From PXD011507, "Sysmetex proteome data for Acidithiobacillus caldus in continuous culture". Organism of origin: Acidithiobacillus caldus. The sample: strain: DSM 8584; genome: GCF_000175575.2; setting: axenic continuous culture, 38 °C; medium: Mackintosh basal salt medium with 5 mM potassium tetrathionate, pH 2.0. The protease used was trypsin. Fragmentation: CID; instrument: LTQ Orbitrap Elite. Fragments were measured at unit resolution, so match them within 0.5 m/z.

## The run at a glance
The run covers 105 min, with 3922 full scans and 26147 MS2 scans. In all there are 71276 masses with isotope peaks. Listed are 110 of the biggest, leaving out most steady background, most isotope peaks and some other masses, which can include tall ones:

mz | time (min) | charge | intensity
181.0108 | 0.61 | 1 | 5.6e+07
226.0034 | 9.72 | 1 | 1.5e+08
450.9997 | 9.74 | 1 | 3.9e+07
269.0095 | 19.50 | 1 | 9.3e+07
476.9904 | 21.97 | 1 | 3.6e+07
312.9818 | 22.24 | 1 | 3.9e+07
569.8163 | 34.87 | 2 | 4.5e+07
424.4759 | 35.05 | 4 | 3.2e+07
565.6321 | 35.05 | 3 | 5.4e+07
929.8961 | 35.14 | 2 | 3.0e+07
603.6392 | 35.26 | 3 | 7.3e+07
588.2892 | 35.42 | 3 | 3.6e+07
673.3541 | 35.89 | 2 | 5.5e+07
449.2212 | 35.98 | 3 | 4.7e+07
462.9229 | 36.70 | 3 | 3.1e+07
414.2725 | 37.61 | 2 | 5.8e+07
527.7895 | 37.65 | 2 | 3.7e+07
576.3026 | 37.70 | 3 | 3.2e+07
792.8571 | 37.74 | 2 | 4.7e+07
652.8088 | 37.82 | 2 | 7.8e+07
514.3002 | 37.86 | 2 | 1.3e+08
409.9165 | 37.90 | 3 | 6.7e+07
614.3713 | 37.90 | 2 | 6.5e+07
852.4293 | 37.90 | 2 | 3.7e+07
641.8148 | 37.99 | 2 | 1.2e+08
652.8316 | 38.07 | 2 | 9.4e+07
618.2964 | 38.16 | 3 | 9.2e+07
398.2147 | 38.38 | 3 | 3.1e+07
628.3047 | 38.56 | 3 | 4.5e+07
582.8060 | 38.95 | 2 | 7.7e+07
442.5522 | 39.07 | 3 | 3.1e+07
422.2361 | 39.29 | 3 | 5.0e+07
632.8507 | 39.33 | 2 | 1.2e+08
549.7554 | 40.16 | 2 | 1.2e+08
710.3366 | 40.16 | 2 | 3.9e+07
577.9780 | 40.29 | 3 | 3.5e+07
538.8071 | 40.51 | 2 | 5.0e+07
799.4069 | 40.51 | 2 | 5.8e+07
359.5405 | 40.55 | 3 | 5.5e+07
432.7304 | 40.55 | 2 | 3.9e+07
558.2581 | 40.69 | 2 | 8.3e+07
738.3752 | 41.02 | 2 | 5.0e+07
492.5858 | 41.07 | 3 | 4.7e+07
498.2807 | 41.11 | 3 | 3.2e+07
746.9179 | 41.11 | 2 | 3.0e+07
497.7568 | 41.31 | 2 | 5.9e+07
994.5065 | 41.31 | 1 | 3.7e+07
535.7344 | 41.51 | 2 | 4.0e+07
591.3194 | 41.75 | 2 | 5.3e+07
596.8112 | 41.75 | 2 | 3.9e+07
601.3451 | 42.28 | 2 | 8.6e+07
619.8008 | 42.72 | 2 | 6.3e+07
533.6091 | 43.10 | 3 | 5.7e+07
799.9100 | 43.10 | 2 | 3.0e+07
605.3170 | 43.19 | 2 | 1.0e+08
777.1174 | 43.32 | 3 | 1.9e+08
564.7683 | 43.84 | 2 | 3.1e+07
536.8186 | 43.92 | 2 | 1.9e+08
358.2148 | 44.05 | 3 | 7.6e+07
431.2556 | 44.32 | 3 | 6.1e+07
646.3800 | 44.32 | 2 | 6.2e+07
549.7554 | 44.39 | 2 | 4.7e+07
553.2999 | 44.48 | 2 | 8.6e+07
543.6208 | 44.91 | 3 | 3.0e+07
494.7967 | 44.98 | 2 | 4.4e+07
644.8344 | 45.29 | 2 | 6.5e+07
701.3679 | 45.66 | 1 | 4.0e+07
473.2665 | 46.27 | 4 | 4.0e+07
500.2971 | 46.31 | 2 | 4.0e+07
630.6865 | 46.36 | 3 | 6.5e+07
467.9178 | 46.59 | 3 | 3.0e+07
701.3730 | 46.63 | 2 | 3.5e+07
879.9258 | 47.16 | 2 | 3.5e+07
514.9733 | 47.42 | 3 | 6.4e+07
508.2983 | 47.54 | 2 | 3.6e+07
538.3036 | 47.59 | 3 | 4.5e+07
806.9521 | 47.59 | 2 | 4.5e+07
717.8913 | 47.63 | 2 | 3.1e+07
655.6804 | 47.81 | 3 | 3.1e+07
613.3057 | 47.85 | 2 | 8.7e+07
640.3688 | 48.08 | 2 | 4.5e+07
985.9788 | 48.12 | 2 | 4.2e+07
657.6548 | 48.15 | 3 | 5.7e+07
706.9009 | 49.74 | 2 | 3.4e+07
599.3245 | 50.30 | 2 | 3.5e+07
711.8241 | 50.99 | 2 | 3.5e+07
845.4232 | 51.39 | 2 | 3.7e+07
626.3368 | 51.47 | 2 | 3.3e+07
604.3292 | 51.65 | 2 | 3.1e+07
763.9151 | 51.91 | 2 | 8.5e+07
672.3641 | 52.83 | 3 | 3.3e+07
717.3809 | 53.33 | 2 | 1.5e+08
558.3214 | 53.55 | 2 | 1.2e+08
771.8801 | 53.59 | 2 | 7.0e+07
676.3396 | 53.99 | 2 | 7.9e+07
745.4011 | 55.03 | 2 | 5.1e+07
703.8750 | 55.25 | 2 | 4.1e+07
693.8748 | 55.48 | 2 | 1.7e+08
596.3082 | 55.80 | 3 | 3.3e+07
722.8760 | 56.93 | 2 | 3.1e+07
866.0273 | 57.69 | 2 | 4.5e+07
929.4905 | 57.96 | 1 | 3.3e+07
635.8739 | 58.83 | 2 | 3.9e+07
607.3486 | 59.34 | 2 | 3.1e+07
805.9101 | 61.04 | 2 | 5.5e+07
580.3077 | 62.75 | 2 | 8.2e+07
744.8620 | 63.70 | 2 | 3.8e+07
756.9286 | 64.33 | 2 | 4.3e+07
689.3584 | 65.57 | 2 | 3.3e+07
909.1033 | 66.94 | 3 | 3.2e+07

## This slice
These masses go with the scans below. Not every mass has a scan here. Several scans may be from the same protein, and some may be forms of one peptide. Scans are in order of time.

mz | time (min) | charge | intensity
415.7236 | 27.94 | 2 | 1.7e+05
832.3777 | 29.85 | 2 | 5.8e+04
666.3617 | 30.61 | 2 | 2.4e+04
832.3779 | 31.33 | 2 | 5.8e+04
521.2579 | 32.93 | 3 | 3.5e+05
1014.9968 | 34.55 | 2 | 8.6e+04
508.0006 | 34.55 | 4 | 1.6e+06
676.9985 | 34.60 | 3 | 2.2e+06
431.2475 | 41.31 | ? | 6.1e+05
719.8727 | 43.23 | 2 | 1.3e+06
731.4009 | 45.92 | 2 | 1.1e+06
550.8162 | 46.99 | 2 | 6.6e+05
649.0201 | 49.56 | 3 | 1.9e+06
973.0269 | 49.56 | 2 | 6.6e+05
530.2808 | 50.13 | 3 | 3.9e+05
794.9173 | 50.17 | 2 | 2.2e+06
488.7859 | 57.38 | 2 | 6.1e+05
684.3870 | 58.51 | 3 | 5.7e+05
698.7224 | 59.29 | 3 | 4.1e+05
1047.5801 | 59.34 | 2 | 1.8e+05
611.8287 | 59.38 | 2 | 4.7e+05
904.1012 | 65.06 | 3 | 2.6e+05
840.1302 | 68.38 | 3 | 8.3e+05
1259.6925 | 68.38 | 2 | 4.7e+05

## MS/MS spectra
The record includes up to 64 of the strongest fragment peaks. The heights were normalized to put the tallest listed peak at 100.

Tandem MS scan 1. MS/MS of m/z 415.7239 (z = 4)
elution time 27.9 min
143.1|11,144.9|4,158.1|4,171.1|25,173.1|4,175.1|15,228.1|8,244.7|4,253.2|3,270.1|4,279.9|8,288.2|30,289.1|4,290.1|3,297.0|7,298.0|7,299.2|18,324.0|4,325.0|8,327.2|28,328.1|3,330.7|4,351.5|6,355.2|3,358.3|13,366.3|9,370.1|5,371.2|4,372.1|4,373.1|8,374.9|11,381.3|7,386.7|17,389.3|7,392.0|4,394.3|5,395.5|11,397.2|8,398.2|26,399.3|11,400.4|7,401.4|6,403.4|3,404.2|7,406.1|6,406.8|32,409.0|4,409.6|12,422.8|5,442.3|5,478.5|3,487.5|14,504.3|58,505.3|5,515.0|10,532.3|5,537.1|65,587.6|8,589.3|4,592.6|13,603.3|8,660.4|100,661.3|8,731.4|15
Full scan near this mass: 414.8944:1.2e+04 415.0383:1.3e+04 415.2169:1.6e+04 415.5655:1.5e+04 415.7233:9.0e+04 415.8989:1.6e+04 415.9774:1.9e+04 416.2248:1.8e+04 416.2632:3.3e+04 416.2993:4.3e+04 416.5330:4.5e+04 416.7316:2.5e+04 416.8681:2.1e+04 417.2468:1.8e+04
ID: unknown

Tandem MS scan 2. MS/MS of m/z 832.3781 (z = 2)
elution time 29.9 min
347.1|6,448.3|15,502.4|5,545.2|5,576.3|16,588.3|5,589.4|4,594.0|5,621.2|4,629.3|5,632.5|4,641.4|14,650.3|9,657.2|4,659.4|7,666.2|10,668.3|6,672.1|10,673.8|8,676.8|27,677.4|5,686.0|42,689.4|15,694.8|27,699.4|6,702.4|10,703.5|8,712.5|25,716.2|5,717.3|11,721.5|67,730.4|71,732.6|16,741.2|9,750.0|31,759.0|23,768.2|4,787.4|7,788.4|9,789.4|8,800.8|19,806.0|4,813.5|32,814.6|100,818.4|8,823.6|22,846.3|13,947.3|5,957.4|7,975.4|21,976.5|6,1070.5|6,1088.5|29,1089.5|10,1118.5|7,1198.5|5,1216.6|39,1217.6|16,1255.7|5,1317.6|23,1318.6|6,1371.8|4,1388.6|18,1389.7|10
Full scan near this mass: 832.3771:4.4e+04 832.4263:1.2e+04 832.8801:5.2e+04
ID: ERSESQEELQTAAGE
Confidence: almost certain, 99%
Runners-up: -
Source protein: Small ribosomal subunit protein bS6 (rpsF, A0A1E7YYF3)
Fragment annotation:
- 347.1: y4
- 448.3: y5
- 576.3: y6
- 686.0: b12-18^2
- 689.4: y7
- 694.8: b12^2
- 699.4: b6-18
- 717.3: b6
- 721.5: b13-18^2
- 730.4: b13^2
- 750.0: b14-18^2
- 759.0: b14^2 or y14-18^2
- 818.4: y8
- 823.6: prec-18^2
- 846.3: b7
- 957.4: b8-18
- 975.4: b8
- 976.5: b8 iso1
- 1070.5: b9-18
- 1088.5: b9
- 1089.5: b9 iso1
- 1198.5: b10-18
- 1216.6: b10
- 1217.6: b10 iso1
- 1317.6: b11
- 1318.6: b11 iso1
- 1388.6: b12
- 1389.7: b12 iso1

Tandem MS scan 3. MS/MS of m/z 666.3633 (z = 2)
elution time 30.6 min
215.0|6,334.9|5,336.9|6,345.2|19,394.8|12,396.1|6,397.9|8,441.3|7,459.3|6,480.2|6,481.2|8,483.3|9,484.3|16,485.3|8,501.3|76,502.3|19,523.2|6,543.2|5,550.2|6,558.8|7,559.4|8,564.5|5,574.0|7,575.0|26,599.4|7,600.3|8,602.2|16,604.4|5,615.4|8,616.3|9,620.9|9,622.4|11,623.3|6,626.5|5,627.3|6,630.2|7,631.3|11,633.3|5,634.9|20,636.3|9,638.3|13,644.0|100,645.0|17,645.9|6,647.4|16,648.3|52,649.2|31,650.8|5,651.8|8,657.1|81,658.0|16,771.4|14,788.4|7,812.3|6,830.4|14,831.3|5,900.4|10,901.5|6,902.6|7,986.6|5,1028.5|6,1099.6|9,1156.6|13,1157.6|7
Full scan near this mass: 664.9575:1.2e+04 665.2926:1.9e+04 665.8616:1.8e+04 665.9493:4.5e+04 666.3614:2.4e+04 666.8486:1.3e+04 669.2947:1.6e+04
ID: TLAQETADRGIR picked at isotope +1
Confidence: almost certain, 99%
Runners-up: -
Source protein: Glucose dehydrogenase (BAE27_04920, A0A1E7YW26)
Fragment annotation:
- 215.0: b2
- 345.2: y3
- 394.8: y7^2
- 459.3: y8^2
- 483.3: y4-18
- 484.3: y4-17
- 501.3: y4
- 502.3: y4 iso1
- 523.2: y9^2
- 543.2: b5
- 558.8: y10^2
- 599.4: y5-17
- 615.4: y11^2
- 616.3: y5
- 627.3: b6-17
- 657.1: prec-18^2
- 771.4: y7-17
- 788.4: y7
- 812.3: b8-18
- 830.4: b8
- 831.3: b8 iso1
- 900.4: y8-17
- 901.5: y8-17 iso1
- 986.6: b9
- 1028.5: y9-17
- 1099.6: y10-17
- 1156.6: b11
- 1157.6: b11 iso1

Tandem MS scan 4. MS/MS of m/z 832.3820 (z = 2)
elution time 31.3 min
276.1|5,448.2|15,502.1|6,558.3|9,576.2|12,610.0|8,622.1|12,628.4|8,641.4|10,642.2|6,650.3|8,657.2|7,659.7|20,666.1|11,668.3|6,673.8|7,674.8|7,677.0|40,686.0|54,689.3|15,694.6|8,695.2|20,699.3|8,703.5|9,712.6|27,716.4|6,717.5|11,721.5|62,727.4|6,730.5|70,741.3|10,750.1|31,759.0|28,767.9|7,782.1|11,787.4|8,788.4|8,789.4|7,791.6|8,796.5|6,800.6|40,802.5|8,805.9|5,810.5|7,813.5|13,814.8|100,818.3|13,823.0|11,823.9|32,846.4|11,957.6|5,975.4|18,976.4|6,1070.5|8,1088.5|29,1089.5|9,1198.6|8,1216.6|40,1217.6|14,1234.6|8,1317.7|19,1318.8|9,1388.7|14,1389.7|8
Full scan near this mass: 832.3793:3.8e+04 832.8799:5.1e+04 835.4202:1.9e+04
Same precursor as scan 2. Recurring here: that scan's b9, b10, b11, b12, b13^2, y5, y6 and y8.
ID: ERSESQEELQTAAGE
Confidence: highly likely, 90%
Runners-up: -
Source protein: Small ribosomal subunit protein bS6 (rpsF, A0A1E7YYF3)
Fragment annotation:
- 276.1: y3
- 448.2: y5
- 502.1: b4
- 558.3: y6-18
- 576.2: y6
- 689.3: y7 or a6
- 699.3: b6-18
- 717.5: b6
- 730.5: b13^2
- 759.0: b14^2 or y14-18^2
- 767.9: y14^2
- 818.3: y8
- 846.4: b7
- 975.4: b8
- 976.4: b8 iso1
- 1070.5: b9-18
- 1088.5: b9
- 1089.5: b9 iso1
- 1198.6: b10-18
- 1216.6: b10
- 1217.6: b10 iso1
- 1317.7: b11
- 1318.8: b11 iso1
- 1388.7: b12
- 1389.7: b12 iso1

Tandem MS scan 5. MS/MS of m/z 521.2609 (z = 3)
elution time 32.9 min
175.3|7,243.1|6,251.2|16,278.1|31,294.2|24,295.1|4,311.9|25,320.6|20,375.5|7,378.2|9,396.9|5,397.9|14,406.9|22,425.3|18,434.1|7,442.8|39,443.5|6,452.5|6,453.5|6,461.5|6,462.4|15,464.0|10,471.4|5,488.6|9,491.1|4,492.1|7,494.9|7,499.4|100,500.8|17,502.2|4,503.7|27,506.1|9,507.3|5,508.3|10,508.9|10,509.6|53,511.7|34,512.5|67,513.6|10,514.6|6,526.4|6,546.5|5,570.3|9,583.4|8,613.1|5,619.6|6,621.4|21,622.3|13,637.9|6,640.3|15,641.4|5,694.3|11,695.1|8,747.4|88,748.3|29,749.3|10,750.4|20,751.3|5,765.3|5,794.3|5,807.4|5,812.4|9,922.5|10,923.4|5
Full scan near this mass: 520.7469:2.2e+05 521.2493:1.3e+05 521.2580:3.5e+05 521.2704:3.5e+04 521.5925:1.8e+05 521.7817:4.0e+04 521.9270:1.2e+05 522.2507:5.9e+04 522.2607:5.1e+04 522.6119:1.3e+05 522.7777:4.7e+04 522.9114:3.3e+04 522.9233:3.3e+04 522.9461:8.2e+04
ID: YRGMIEGDGGTIHR
Confidence: almost certain, 99%
Runners-up: -
Source protein: Small ribosomal subunit protein bS6 (rpsF, A0A1E7YYF3)
Fragment annotation:
- 294.2: y2-18
- 378.2: y7^2
- 397.9: y8-18^2
- 406.9: y8^2
- 425.3: y3
- 471.4: y9^2
- 491.1: b4-17
- 508.3: b4
- 526.4: y4
- 583.4: y5
- 621.4: b5
- 640.3: y6
- 641.4: y6 iso1
- 694.3: b13^2
- 750.4: b6
- 751.3: b6 iso1
- 807.4: b7
- 812.4: y8
- 922.5: b8

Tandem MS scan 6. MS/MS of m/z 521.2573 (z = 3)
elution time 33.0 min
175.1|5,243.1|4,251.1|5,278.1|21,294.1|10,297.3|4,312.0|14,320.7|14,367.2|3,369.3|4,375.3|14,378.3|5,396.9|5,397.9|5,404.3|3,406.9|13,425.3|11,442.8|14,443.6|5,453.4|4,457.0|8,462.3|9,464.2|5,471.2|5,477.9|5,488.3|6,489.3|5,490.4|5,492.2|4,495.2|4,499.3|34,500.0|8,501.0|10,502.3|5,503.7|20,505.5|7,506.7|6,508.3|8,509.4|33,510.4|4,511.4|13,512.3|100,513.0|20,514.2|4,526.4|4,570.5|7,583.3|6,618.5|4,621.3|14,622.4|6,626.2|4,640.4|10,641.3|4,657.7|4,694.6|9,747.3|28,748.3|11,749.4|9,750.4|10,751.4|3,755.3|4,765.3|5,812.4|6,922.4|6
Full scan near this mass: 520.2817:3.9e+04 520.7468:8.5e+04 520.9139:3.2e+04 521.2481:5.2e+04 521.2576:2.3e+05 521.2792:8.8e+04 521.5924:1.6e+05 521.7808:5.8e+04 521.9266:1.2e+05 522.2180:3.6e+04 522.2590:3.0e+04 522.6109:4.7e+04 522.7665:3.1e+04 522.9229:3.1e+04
The same precursor as scan 5 and at about the same time. Shared peaks include scan 5's y3, y4, y5, y6, y7^2, y8, y8^2 and y9^2.
ID: YRGMIEGDGGTIHR
Confidence: almost certain, 99%
Runners-up: -
Source protein: Small ribosomal subunit protein bS6 (rpsF, A0A1E7YYF3)
Fragment annotation:
- 175.1: y1
- 294.1: y2-18
- 312.0: y2
- 320.7: y6^2
- 378.3: y7^2
- 404.3: b7^2
- 406.9: y8^2
- 425.3: y3
- 471.2: y9^2
- 526.4: y4
- 583.3: y5
- 621.3: b5
- 640.4: y6
- 641.3: y6 iso1
- 694.6: b13^2
- 750.4: b6
- 751.4: b6 iso1
- 755.3: y7
- 812.4: y8
- 922.4: b8

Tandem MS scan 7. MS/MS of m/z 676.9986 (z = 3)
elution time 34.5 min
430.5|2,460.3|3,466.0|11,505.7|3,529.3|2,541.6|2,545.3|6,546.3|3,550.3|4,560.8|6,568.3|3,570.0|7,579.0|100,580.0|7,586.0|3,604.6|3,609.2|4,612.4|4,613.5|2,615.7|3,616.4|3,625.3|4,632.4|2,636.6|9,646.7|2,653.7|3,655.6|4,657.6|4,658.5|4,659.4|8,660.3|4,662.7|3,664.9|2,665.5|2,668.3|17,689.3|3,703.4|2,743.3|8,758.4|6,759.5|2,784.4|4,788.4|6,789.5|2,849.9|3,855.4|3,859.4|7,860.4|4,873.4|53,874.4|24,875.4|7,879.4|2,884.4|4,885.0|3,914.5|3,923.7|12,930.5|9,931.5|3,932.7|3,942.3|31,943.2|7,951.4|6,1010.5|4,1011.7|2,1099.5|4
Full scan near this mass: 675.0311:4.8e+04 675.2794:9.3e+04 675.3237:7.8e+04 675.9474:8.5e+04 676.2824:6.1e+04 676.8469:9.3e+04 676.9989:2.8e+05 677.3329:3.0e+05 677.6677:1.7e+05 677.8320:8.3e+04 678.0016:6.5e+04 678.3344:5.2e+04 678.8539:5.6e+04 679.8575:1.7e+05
ID: ALSTRNDDPEAASRPWDK
Confidence: almost certain, 99%
Runners-up: -
Source protein: 3-oxoacyl-[acyl-carrier-protein] synthase 2 (BAE27_00515, A0A1E7YRC1)
Fragment annotation:
- 466.0: y8^2
- 529.3: b5
- 545.3: y4
- 550.3: b10^2
- 579.0: y10^2
- 636.6: y11^2
- 743.3: b14^2
- 758.4: b7
- 759.5: b7 iso1
- 788.4: y6
- 789.5: y6 iso1
- 855.4: b8-18
- 859.4: y7
- 860.4: y7 iso1
- 873.4: b8
- 874.4: b8 iso1
- 879.4: y15^2
- 884.4: b16^2
- 930.5: y8
- 931.5: y8 iso1
- 942.3: b17^2
- 1099.5: b10

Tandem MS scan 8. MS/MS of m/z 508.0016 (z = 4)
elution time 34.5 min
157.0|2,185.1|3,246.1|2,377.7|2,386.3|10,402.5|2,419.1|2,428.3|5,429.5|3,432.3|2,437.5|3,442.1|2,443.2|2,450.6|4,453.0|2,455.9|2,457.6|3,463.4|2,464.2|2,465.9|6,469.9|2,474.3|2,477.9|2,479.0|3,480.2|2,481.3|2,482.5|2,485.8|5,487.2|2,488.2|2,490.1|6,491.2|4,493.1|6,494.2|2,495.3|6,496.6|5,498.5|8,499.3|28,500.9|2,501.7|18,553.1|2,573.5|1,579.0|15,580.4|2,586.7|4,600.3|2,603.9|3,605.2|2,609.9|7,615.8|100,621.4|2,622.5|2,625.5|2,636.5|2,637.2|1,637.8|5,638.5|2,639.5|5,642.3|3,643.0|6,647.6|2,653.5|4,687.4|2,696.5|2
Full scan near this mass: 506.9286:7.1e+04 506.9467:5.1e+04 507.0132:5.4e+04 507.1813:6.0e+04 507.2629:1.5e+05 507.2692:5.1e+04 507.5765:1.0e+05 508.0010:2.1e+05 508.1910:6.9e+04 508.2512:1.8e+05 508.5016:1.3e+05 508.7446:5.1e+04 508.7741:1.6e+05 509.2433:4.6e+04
ID: ALSTRNDDPEAASRPWDK
Confidence: almost certain, 98%
Runners-up: -
Source protein: 3-oxoacyl-[acyl-carrier-protein] synthase 2 (BAE27_00515, A0A1E7YRC1)
Fragment annotation:
- 185.1: b2
- 386.3: y10^3
- 579.0: y10^2
- 615.8: y16^3

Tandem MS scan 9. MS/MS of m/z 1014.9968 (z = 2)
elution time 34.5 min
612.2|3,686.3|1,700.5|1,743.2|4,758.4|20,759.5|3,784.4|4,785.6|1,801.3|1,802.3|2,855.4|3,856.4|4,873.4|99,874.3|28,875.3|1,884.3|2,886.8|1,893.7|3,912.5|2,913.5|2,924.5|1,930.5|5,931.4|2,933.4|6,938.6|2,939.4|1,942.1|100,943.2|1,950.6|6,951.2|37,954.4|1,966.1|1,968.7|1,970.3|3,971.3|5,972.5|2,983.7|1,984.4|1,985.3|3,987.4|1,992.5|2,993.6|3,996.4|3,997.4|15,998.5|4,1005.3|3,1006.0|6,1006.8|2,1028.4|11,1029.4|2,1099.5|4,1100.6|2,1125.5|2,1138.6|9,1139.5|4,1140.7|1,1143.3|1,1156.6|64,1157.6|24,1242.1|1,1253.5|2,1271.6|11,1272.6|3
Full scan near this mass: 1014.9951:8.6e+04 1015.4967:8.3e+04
The same neutral mass as scan 7, at another charge and at about the same time. Shared peaks include scan 7's b7, b8, b10, b17^2 and y8.
ID: ALSTRNDDPEAASRPWDK
Confidence: highly likely, 90%
Runners-up: -
Source protein: 3-oxoacyl-[acyl-carrier-protein] synthase 2 (BAE27_00515, A0A1E7YRC1)
Fragment annotation:
- 758.4: b7
- 759.5: b7 iso1
- 855.4: b8-18
- 856.4: b8-17
- 873.4: b8
- 874.3: b8 iso1
- 913.5: y8-17
- 930.5: y8
- 931.4: y8 iso1
- 942.1: b17^2
- 1006.0: prec-18^2
- 1099.5: b10
- 1100.6: b10 iso1
- 1138.6: y10-18
- 1156.6: y10
- 1157.6: y10 iso1
- 1271.6: y11
- 1272.6: y11 iso1

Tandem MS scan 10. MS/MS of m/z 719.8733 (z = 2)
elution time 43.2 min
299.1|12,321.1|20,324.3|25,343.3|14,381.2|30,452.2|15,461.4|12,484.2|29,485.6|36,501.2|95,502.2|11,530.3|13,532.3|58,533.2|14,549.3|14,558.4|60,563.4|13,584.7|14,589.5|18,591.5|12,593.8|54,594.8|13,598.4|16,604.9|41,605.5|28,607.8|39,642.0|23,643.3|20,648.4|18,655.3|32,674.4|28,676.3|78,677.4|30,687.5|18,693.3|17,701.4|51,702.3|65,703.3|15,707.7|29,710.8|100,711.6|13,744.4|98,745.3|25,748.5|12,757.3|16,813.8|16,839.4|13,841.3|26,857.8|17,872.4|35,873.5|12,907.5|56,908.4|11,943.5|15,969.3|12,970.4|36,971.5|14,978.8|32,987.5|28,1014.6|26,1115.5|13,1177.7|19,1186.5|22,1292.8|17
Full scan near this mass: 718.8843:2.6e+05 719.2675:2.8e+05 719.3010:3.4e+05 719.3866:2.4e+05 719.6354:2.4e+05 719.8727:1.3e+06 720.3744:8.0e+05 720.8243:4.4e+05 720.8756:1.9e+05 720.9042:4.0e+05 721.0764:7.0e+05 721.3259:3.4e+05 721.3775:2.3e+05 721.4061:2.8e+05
ID: (pyro)-QLVGADKPDAWQK
Confidence: almost certain, 99%
Runners-up: -
Source protein: Glucose dehydrogenase (BAE27_04920, A0A1E7YW26)
Fragment annotation:
- 324.3: b3
- 381.2: b4
- 452.2: b5
- 461.4: y3
- 532.3: y4
- 533.2: y4 iso1
- 549.3: b6-18
- 558.4: y10^2
- 607.8: y11^2
- 710.8: prec-18^2
- 744.4: y6
- 745.3: y6 iso1
- 872.4: y7
- 873.5: y7 iso1
- 907.5: b9
- 908.4: b9 iso1
- 987.5: y8
- 1115.5: y10

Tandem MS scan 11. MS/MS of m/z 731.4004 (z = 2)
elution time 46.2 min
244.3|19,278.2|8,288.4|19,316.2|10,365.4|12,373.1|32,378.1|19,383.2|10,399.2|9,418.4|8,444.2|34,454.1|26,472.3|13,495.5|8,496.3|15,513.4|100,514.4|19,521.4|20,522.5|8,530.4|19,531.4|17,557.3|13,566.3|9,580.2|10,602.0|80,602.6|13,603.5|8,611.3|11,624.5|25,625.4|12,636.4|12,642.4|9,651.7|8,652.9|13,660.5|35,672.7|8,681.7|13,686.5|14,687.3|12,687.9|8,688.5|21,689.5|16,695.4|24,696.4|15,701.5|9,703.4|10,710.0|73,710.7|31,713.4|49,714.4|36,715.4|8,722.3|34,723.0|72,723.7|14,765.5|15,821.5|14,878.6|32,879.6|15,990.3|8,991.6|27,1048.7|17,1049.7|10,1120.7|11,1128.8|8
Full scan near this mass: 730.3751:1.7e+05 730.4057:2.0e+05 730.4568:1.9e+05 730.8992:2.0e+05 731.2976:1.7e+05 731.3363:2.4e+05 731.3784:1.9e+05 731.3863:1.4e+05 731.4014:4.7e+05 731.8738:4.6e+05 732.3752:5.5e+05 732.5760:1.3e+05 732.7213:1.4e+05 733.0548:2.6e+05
ID: no reliable match

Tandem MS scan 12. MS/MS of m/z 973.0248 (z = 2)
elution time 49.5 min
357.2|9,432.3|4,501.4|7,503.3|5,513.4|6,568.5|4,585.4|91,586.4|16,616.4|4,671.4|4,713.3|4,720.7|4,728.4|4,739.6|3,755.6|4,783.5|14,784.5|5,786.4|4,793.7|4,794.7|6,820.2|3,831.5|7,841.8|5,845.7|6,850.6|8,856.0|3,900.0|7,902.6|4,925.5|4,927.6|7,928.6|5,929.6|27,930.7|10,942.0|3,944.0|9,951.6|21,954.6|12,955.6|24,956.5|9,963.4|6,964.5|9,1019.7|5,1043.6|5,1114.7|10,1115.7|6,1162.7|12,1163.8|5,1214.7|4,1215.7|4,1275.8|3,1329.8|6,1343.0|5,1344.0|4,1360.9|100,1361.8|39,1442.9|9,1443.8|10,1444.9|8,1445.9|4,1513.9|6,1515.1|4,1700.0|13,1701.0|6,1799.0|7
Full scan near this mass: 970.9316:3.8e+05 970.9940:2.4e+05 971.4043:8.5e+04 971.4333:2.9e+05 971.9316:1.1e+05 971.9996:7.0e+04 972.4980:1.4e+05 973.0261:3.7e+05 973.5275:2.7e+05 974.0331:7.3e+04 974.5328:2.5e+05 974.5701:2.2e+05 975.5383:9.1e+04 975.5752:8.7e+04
ID: VTRIDPTPYASQIAGEVK
Confidence: almost certain, 99%
Runners-up: -
Source protein: 3-oxoacyl-[acyl-carrier-protein] synthase 2 (BAE27_00515, A0A1E7YRC1)
Fragment annotation:
- 357.2: b3
- 432.3: y4
- 503.3: y5
- 568.5: b5-17
- 585.4: b5
- 586.4: b5 iso1
- 616.4: y6
- 755.6: a7
- 783.5: b7
- 784.5: b7 iso1
- 831.5: y8
- 902.6: y9
- 1043.6: b9
- 1114.7: b10
- 1115.7: b10 iso1
- 1162.7: y11
- 1163.8: y11 iso1
- 1329.8: b12
- 1360.9: y13
- 1361.8: y13 iso1
- 1442.9: b13
- 1513.9: b14
- 1700.0: b16
- 1701.0: b16 iso1
- 1799.0: b17

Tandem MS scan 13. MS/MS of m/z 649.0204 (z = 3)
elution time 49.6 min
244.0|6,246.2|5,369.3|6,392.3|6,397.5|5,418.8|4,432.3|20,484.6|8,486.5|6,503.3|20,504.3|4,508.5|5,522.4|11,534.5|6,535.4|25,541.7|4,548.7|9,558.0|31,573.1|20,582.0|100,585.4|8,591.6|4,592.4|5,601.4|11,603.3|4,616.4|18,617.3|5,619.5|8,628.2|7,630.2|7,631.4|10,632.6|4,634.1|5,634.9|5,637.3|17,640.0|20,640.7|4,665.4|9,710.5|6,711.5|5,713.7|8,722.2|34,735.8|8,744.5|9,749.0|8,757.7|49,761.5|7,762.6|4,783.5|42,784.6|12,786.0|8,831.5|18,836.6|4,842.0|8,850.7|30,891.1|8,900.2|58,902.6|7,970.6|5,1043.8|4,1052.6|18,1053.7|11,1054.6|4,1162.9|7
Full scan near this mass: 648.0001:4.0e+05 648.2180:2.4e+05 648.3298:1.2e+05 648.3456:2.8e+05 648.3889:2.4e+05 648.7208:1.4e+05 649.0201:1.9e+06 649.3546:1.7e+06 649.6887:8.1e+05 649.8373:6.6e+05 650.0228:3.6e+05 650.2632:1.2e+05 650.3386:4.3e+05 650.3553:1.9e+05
The same neutral mass as scan 12, in a different charge state and at about the same time. Shared peaks include scan 12's b5, b7, y4, y5, y6, y8 and y9.
ID: VTRIDPTPYASQIAGEVK
Confidence: almost certain, 99%
Runners-up: -
Source protein: 3-oxoacyl-[acyl-carrier-protein] synthase 2 (BAE27_00515, A0A1E7YRC1)
Fragment annotation:
- 246.2: y2
- 392.3: b7^2
- 432.3: y4
- 503.3: y5
- 504.3: y5 iso1
- 522.4: b9^2
- 558.0: b10^2
- 573.1: y11-18^2
- 582.0: y11^2
- 585.4: b5
- 601.4: b11^2
- 616.4: y6
- 617.3: y6 iso1
- 665.4: b12^2 or b6-17
- 722.2: b13^2
- 744.5: y7
- 757.7: b14^2
- 783.5: b7
- 784.6: b7 iso1
- 786.0: b15^2 or y15-18^2
- 831.5: y8
- 850.7: b16^2
- 891.1: b17-18^2
- 900.2: b17^2
- 902.6: y9

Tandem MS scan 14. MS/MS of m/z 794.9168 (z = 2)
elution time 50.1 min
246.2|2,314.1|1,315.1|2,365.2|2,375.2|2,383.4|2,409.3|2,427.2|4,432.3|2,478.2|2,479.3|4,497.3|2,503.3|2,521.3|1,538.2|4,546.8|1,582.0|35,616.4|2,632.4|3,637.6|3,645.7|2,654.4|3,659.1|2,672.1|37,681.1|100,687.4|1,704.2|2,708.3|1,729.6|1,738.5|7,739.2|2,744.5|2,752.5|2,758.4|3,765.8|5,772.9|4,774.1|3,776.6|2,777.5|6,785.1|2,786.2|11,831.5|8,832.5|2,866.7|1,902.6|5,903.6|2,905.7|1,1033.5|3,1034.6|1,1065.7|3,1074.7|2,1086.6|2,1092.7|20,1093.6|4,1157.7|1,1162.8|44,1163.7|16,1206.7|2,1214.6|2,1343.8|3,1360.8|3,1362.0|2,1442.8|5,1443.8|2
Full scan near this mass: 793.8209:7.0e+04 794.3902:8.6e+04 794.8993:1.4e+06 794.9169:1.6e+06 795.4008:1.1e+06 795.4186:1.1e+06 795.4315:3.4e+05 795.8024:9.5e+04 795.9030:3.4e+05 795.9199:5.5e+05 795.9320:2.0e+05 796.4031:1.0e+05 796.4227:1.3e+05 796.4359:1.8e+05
Relative to scan 12, the neutral mass is about 356.22 Da lighter. Recurring here: scan 12's y4, y5, y6, y8, y9, y11 and y13. Shifted by that mass: scan 12's b7 to 427.2 (b4 here), b10 to 758.4 (b7 here), b13 to 1086.6 (b10 here), b17 to 1442.8 (b14 here).
ID: IDPTPYASQIAGEVK
Confidence: almost certain, 99%
Runners-up: -
Source protein: 3-oxoacyl-[acyl-carrier-protein] synthase 2 (BAE27_00515, A0A1E7YRC1)
Fragment annotation:
- 427.2: b4
- 432.3: y4
- 503.3: y5
- 582.0: y11^2
- 616.4: y6
- 632.4: y12^2
- 672.1: y13-18^2
- 681.1: y13^2
- 738.5: y14^2
- 758.4: b7
- 786.2: prec-18^2
- 831.5: y8
- 832.5: y8 iso1
- 902.6: y9
- 903.6: y9 iso1
- 1065.7: y10
- 1086.6: b10
- 1162.8: y11
- 1163.7: y11 iso1
- 1214.6: b12
- 1360.8: y13
- 1362.0: y13 iso1
- 1442.8: b14
- 1443.8: b14 iso1

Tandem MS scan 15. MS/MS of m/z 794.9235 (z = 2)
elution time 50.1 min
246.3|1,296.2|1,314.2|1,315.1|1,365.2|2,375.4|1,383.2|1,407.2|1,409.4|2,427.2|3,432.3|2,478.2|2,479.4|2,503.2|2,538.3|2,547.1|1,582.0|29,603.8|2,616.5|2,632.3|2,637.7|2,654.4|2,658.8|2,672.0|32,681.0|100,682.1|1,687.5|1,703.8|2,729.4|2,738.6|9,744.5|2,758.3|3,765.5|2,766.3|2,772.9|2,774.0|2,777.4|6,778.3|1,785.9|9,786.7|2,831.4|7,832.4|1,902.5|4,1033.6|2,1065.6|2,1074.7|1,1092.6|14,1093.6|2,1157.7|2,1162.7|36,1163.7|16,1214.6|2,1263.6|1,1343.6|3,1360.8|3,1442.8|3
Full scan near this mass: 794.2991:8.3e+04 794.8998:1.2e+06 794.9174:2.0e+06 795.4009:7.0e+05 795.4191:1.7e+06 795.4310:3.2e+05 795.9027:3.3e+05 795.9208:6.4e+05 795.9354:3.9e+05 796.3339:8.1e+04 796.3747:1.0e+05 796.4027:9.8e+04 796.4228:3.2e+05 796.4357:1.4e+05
The same precursor as scan 14 and at about the same time. Shared peaks include scan 14's y5, y8, y9, y11, y11^2, y13, y13^2 and y14^2.
ID: IDPTPYASQIAGEVK
Confidence: highly likely, 90%
Runners-up: -
Source protein: 3-oxoacyl-[acyl-carrier-protein] synthase 2 (BAE27_00515, A0A1E7YRC1)
Fragment annotation:
- 427.2: b4
- 432.3: y4
- 503.2: y5
- 582.0: y11^2
- 672.0: y13-18^2
- 681.0: y13^2
- 738.6: y14^2
- 744.5: y7
- 758.3: b7
- 785.9: prec-18^2
- 831.4: y8
- 832.4: y8 iso1
- 902.5: y9
- 1162.7: y11
- 1163.7: y11 iso1
- 1214.6: b12
- 1343.6: b13
- 1360.8: y13
- 1442.8: b14

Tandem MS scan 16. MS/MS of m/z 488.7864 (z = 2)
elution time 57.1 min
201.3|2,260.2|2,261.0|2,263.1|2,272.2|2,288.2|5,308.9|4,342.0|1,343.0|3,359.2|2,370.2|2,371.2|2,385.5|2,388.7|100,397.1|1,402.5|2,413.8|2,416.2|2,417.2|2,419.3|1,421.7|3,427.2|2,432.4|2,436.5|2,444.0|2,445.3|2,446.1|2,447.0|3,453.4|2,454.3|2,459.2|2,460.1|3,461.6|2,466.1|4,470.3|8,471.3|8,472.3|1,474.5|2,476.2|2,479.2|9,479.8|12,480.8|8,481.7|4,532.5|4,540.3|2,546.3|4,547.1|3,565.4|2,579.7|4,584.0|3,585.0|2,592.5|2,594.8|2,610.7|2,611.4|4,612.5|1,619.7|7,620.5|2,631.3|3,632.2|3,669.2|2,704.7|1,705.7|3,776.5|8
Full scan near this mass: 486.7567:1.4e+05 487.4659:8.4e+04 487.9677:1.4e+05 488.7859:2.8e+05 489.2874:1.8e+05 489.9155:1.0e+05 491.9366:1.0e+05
ID: ISPFFIPR
Confidence: highly likely, 90%
Runners-up: -
Source protein: 3-oxoacyl-[acyl-carrier-protein] synthase 2 (BAE27_00515, A0A1E7YRC1)
Fragment annotation:
- 201.3: b2
- 385.5: y3
- 388.7: y6^2
- 445.3: b4
- 479.8: prec-18^2
- 532.5: y4
- 705.7: b6
- 776.5: y6

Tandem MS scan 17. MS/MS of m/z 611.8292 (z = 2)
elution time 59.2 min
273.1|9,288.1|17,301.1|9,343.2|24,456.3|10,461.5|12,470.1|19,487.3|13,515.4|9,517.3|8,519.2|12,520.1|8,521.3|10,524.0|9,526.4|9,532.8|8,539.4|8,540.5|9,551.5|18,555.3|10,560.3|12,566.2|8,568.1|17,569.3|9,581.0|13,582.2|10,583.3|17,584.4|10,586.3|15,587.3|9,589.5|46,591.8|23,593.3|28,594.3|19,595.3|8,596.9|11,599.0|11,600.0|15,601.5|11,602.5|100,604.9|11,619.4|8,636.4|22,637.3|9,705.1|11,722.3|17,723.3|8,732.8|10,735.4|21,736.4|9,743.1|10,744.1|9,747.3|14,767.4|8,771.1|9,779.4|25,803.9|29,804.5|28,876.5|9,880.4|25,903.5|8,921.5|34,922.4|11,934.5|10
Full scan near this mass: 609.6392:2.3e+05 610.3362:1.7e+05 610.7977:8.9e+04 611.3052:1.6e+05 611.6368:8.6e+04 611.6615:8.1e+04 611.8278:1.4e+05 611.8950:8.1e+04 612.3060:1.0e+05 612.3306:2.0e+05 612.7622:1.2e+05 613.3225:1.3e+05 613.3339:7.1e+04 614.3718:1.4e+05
ID: GFDVGQYLPVK
Confidence: almost certain, 99%
Runners-up: -
Source protein: 3-oxoacyl-[acyl-carrier-protein] synthase 2 (BAE27_00515, A0A1E7YRC1)
Fragment annotation:
- 343.2: y3
- 456.3: y4
- 586.3: b6-18
- 602.5: prec-18^2
- 619.4: y5
- 747.3: y6
- 767.4: b7
- 804.5: y7
- 880.4: b8
- 903.5: y8

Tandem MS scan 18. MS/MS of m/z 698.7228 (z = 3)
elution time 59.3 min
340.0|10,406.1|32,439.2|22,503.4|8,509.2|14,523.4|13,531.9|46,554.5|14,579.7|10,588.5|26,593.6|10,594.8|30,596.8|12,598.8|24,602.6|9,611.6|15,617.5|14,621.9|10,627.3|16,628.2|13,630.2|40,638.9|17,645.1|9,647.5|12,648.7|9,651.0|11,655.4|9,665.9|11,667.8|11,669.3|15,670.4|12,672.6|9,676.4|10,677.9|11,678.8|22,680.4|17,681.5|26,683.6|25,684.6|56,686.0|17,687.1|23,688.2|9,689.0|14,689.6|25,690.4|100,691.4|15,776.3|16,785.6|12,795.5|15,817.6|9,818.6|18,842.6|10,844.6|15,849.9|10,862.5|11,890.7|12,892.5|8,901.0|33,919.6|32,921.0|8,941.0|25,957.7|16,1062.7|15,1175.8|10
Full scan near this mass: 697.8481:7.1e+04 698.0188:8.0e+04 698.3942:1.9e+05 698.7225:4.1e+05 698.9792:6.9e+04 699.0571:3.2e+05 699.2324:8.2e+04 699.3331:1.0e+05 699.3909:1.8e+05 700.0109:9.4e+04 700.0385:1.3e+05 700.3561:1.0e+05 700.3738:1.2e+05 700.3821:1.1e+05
ID: (carb)-HLILARDEAITQPSFLAR
Confidence: highly likely, 85%
Runners-up: -
Source protein: Small ribosomal subunit protein bS6 (rpsF, A0A1E7YYF3)
Fragment annotation:
- 531.9: b9^2
- 588.5: b10^2
- 593.6: y5
- 630.2: b11-18^2
- 638.9: b11^2 or y17^3
- 690.4: y6
- 691.4: y6 iso1
- 818.6: y7
- 844.6: y15^2 or b7-18
- 862.5: b7
- 901.0: y16^2
- 919.6: y8
- 957.7: y17^2
- 1062.7: b9
- 1175.8: b10

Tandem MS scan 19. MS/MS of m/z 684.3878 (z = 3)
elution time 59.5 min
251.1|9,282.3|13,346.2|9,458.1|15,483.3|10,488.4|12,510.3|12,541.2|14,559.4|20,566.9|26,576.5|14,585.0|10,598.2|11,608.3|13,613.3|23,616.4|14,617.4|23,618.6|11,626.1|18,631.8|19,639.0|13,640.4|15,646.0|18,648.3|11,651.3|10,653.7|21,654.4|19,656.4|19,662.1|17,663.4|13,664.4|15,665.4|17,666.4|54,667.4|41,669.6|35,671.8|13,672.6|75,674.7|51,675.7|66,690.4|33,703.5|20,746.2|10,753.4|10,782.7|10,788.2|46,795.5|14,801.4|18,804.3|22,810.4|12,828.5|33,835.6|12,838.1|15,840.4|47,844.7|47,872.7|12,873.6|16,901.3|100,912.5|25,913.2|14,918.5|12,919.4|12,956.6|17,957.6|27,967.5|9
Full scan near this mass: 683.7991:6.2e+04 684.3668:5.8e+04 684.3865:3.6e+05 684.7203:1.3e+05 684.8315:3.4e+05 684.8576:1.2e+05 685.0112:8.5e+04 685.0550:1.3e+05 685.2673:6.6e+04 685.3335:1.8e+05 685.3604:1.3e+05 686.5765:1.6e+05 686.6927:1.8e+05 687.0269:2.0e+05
Compared with scan 18, this peptide measures about 43.01 Da lighter. Recurring here: scan 18's y6, y8, y16^2 and y17^2. Moved by the same mass, divided by the ion's charge: that scan's b9^2 to 510.3, b10^2 to 566.9.
ID: HLILARDEAITQPSFLAR
Confidence: almost certain, 99%
Runners-up: -
Source protein: Small ribosomal subunit protein bS6 (rpsF, A0A1E7YYF3)
Fragment annotation:
- 251.1: b2
- 510.3: b9^2
- 566.9: b10^2
- 674.7: y12^2
- 690.4: y6
- 788.2: y14^2
- 801.4: y7-17 or b7-18
- 844.7: y15^2
- 901.3: y16^2
- 919.4: y8
- 957.6: y17^2

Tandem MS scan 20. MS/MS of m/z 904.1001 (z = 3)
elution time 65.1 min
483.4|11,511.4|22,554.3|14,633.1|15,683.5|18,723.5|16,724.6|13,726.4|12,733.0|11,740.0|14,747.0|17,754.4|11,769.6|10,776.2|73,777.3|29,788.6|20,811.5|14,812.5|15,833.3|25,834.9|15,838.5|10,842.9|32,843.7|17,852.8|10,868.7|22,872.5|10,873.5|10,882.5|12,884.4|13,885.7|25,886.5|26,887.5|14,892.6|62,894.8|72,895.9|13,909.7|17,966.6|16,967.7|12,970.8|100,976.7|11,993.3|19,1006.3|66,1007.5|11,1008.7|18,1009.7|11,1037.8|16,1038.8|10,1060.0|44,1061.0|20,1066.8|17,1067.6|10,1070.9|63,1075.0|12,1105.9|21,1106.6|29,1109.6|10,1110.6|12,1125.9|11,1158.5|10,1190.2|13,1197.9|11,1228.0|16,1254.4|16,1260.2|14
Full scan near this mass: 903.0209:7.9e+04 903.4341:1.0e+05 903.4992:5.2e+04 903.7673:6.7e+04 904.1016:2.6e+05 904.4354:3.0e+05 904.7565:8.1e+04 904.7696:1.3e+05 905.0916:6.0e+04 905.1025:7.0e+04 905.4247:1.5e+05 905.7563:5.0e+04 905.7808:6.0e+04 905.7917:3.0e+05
ID: QQGGEAEAFGADVADANAVADLVGAAHR
Confidence: almost certain, 99%
Runners-up: -
Source protein: Glucose dehydrogenase (BAE27_04920, A0A1E7YW26)
Fragment annotation:
- 511.4: y5
- 633.1: y13^2
- 723.5: y7
- 754.4: b8-17
- 833.3: y17^2
- 838.5: y8
- 842.9: b18-18^2
- 868.7: y18^2
- 892.6: b19-18^2 or y9-17
- 909.7: y9
- 970.8: y20^2
- 1006.3: y21^2
- 1008.7: y10
- 1009.7: y10 iso1
- 1070.9: y22^2
- 1228.0: y26^2

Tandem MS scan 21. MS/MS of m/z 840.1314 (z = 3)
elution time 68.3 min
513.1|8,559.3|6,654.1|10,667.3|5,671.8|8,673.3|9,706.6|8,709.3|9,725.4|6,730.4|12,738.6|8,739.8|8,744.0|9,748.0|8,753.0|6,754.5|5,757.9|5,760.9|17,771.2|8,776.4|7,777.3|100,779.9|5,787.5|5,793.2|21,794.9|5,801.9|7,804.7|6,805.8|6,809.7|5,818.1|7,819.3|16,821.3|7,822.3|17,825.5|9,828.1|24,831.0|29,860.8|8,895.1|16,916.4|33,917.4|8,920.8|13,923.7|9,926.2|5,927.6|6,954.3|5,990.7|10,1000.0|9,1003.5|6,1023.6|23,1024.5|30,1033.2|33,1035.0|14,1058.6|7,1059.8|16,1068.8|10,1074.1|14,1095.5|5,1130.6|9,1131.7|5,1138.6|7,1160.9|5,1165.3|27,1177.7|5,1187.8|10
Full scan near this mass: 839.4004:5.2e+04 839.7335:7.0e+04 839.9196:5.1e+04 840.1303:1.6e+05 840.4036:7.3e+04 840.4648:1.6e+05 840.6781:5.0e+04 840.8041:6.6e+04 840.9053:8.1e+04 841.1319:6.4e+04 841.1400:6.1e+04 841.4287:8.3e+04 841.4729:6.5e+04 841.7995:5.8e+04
ID: VVAIAPGAIQTPINASVWGNPDSLK
Confidence: highly likely, 90%
Runners-up: -
Source protein: Glucose dehydrogenase (BAE27_04920, A0A1E7YW26)
Fragment annotation:
- 559.3: y5
- 673.3: y6
- 709.3: b15^2
- 730.4: y7
- 793.2: b17-18^2
- 895.1: b18^2
- 916.4: y8
- 917.4: y8 iso1
- 920.8: y17^2 or b10
- 923.7: b19^2
- 1003.5: b11-18
- 1033.2: y20^2
- 1068.8: y21^2
- 1130.6: b23^2
- 1160.9: y23^2

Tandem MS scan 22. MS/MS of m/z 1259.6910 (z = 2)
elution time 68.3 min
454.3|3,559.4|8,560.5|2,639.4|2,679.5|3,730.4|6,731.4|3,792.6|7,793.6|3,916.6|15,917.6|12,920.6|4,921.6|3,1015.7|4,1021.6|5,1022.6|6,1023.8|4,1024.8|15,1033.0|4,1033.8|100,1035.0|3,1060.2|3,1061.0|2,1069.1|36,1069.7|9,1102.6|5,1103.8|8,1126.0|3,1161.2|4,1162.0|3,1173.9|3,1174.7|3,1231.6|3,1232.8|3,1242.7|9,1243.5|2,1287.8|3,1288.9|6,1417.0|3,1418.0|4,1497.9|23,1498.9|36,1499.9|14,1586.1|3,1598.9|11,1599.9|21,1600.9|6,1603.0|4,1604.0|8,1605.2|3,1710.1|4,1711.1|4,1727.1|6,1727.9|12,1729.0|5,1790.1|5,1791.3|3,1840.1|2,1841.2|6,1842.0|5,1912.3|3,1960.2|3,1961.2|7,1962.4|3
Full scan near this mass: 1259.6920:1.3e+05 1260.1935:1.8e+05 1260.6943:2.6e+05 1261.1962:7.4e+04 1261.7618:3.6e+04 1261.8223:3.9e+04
The same neutral mass as scan 21, in a different charge state and at about the same time. Shared peaks include scan 21's y5, y7 and y8.
ID: VVAIAPGAIQTPINASVWGNPDSLK
Confidence: almost certain, 99%
Runners-up: -
Source protein: Glucose dehydrogenase (BAE27_04920, A0A1E7YW26)
Fragment annotation:
- 454.3: b5
- 559.4: y5
- 560.5: y5 iso1
- 679.5: b8
- 730.4: y7
- 731.4: y7 iso1
- 792.6: b9
- 793.6: b9 iso1
- 916.6: y8
- 920.6: b10
- 921.6: b10 iso1
- 1015.7: y9
- 1021.6: b11
- 1102.6: y10
- 1287.8: y12
- 1417.0: b15
- 1497.9: y14
- 1586.1: b17-17
- 1598.9: y15
- 1603.0: b17
- 1727.1: y16
- 1840.1: y17
- 1960.2: b20

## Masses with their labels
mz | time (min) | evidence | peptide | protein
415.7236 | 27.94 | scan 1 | not assigned | -
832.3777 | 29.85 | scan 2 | ERSESQEELQTAAGE | rpsF
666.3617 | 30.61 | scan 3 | TLAQETADRGIR picked at isotope +1 | Glucose dehydrogenase (A0A1E7YW26)
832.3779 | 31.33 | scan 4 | ERSESQEELQTAAGE | rpsF
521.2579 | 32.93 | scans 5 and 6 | YRGMIEGDGGTIHR | rpsF
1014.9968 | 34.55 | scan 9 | ALSTRNDDPEAASRPWDK | 3-oxoacyl-[acyl-carrier-protein] synthase 2 (A0A1E7YRC1)
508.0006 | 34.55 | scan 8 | ALSTRNDDPEAASRPWDK | 3-oxoacyl-[acyl-carrier-protein] synthase 2 (A0A1E7YRC1)
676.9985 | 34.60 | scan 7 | ALSTRNDDPEAASRPWDK | 3-oxoacyl-[acyl-carrier-protein] synthase 2 (A0A1E7YRC1)
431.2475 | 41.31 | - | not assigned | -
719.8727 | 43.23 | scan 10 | (pyro)-QLVGADKPDAWQK | Glucose dehydrogenase (A0A1E7YW26)
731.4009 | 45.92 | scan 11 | not assigned | -
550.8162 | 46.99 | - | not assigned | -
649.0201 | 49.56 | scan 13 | VTRIDPTPYASQIAGEVK | 3-oxoacyl-[acyl-carrier-protein] synthase 2 (A0A1E7YRC1)
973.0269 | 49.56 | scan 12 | VTRIDPTPYASQIAGEVK | 3-oxoacyl-[acyl-carrier-protein] synthase 2 (A0A1E7YRC1)
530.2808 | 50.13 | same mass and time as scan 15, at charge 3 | IDPTPYASQIAGEVK | 3-oxoacyl-[acyl-carrier-protein] synthase 2 (A0A1E7YRC1)
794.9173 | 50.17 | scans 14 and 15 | IDPTPYASQIAGEVK | 3-oxoacyl-[acyl-carrier-protein] synthase 2 (A0A1E7YRC1)
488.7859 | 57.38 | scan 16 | ISPFFIPR | 3-oxoacyl-[acyl-carrier-protein] synthase 2 (A0A1E7YRC1)
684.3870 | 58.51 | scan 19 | HLILARDEAITQPSFLAR | rpsF
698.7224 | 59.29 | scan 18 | (carb)-HLILARDEAITQPSFLAR | rpsF
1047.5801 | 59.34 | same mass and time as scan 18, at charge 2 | (carb)-HLILARDEAITQPSFLAR | rpsF
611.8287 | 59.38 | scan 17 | GFDVGQYLPVK | 3-oxoacyl-[acyl-carrier-protein] synthase 2 (A0A1E7YRC1)
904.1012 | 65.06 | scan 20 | QQGGEAEAFGADVADANAVADLVGAAHR | Glucose dehydrogenase (A0A1E7YW26)
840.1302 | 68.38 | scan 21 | VVAIAPGAIQTPINASVWGNPDSLK | Glucose dehydrogenase (A0A1E7YW26)
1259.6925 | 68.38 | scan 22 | VVAIAPGAIQTPINASVWGNPDSLK | Glucose dehydrogenase (A0A1E7YW26)

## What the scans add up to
- Scans 2, 4, 5, 6, 18 and 19: 3 peptides of Small ribosomal subunit protein bS6 (rpsF, A0A1E7YYF3). These scans cover residues 25-38, 87-104 and 111-125 of its 125 residues.
- Scans 3, 10, 20, 21 and 22: 4 peptides of Glucose dehydrogenase (BAE27_04920, A0A1E7YW26). These scans cover residues 55-82, 101-113 and 172-208 of its 261 residues.
- Scans 7, 8, 9, 12, 13, 14, 15, 16 and 17: 5 peptides of 3-oxoacyl-[acyl-carrier-protein] synthase 2 (BAE27_00515, A0A1E7YRC1). These scans cover residues 37-65, 129-136 and 207-224 of its 413 residues.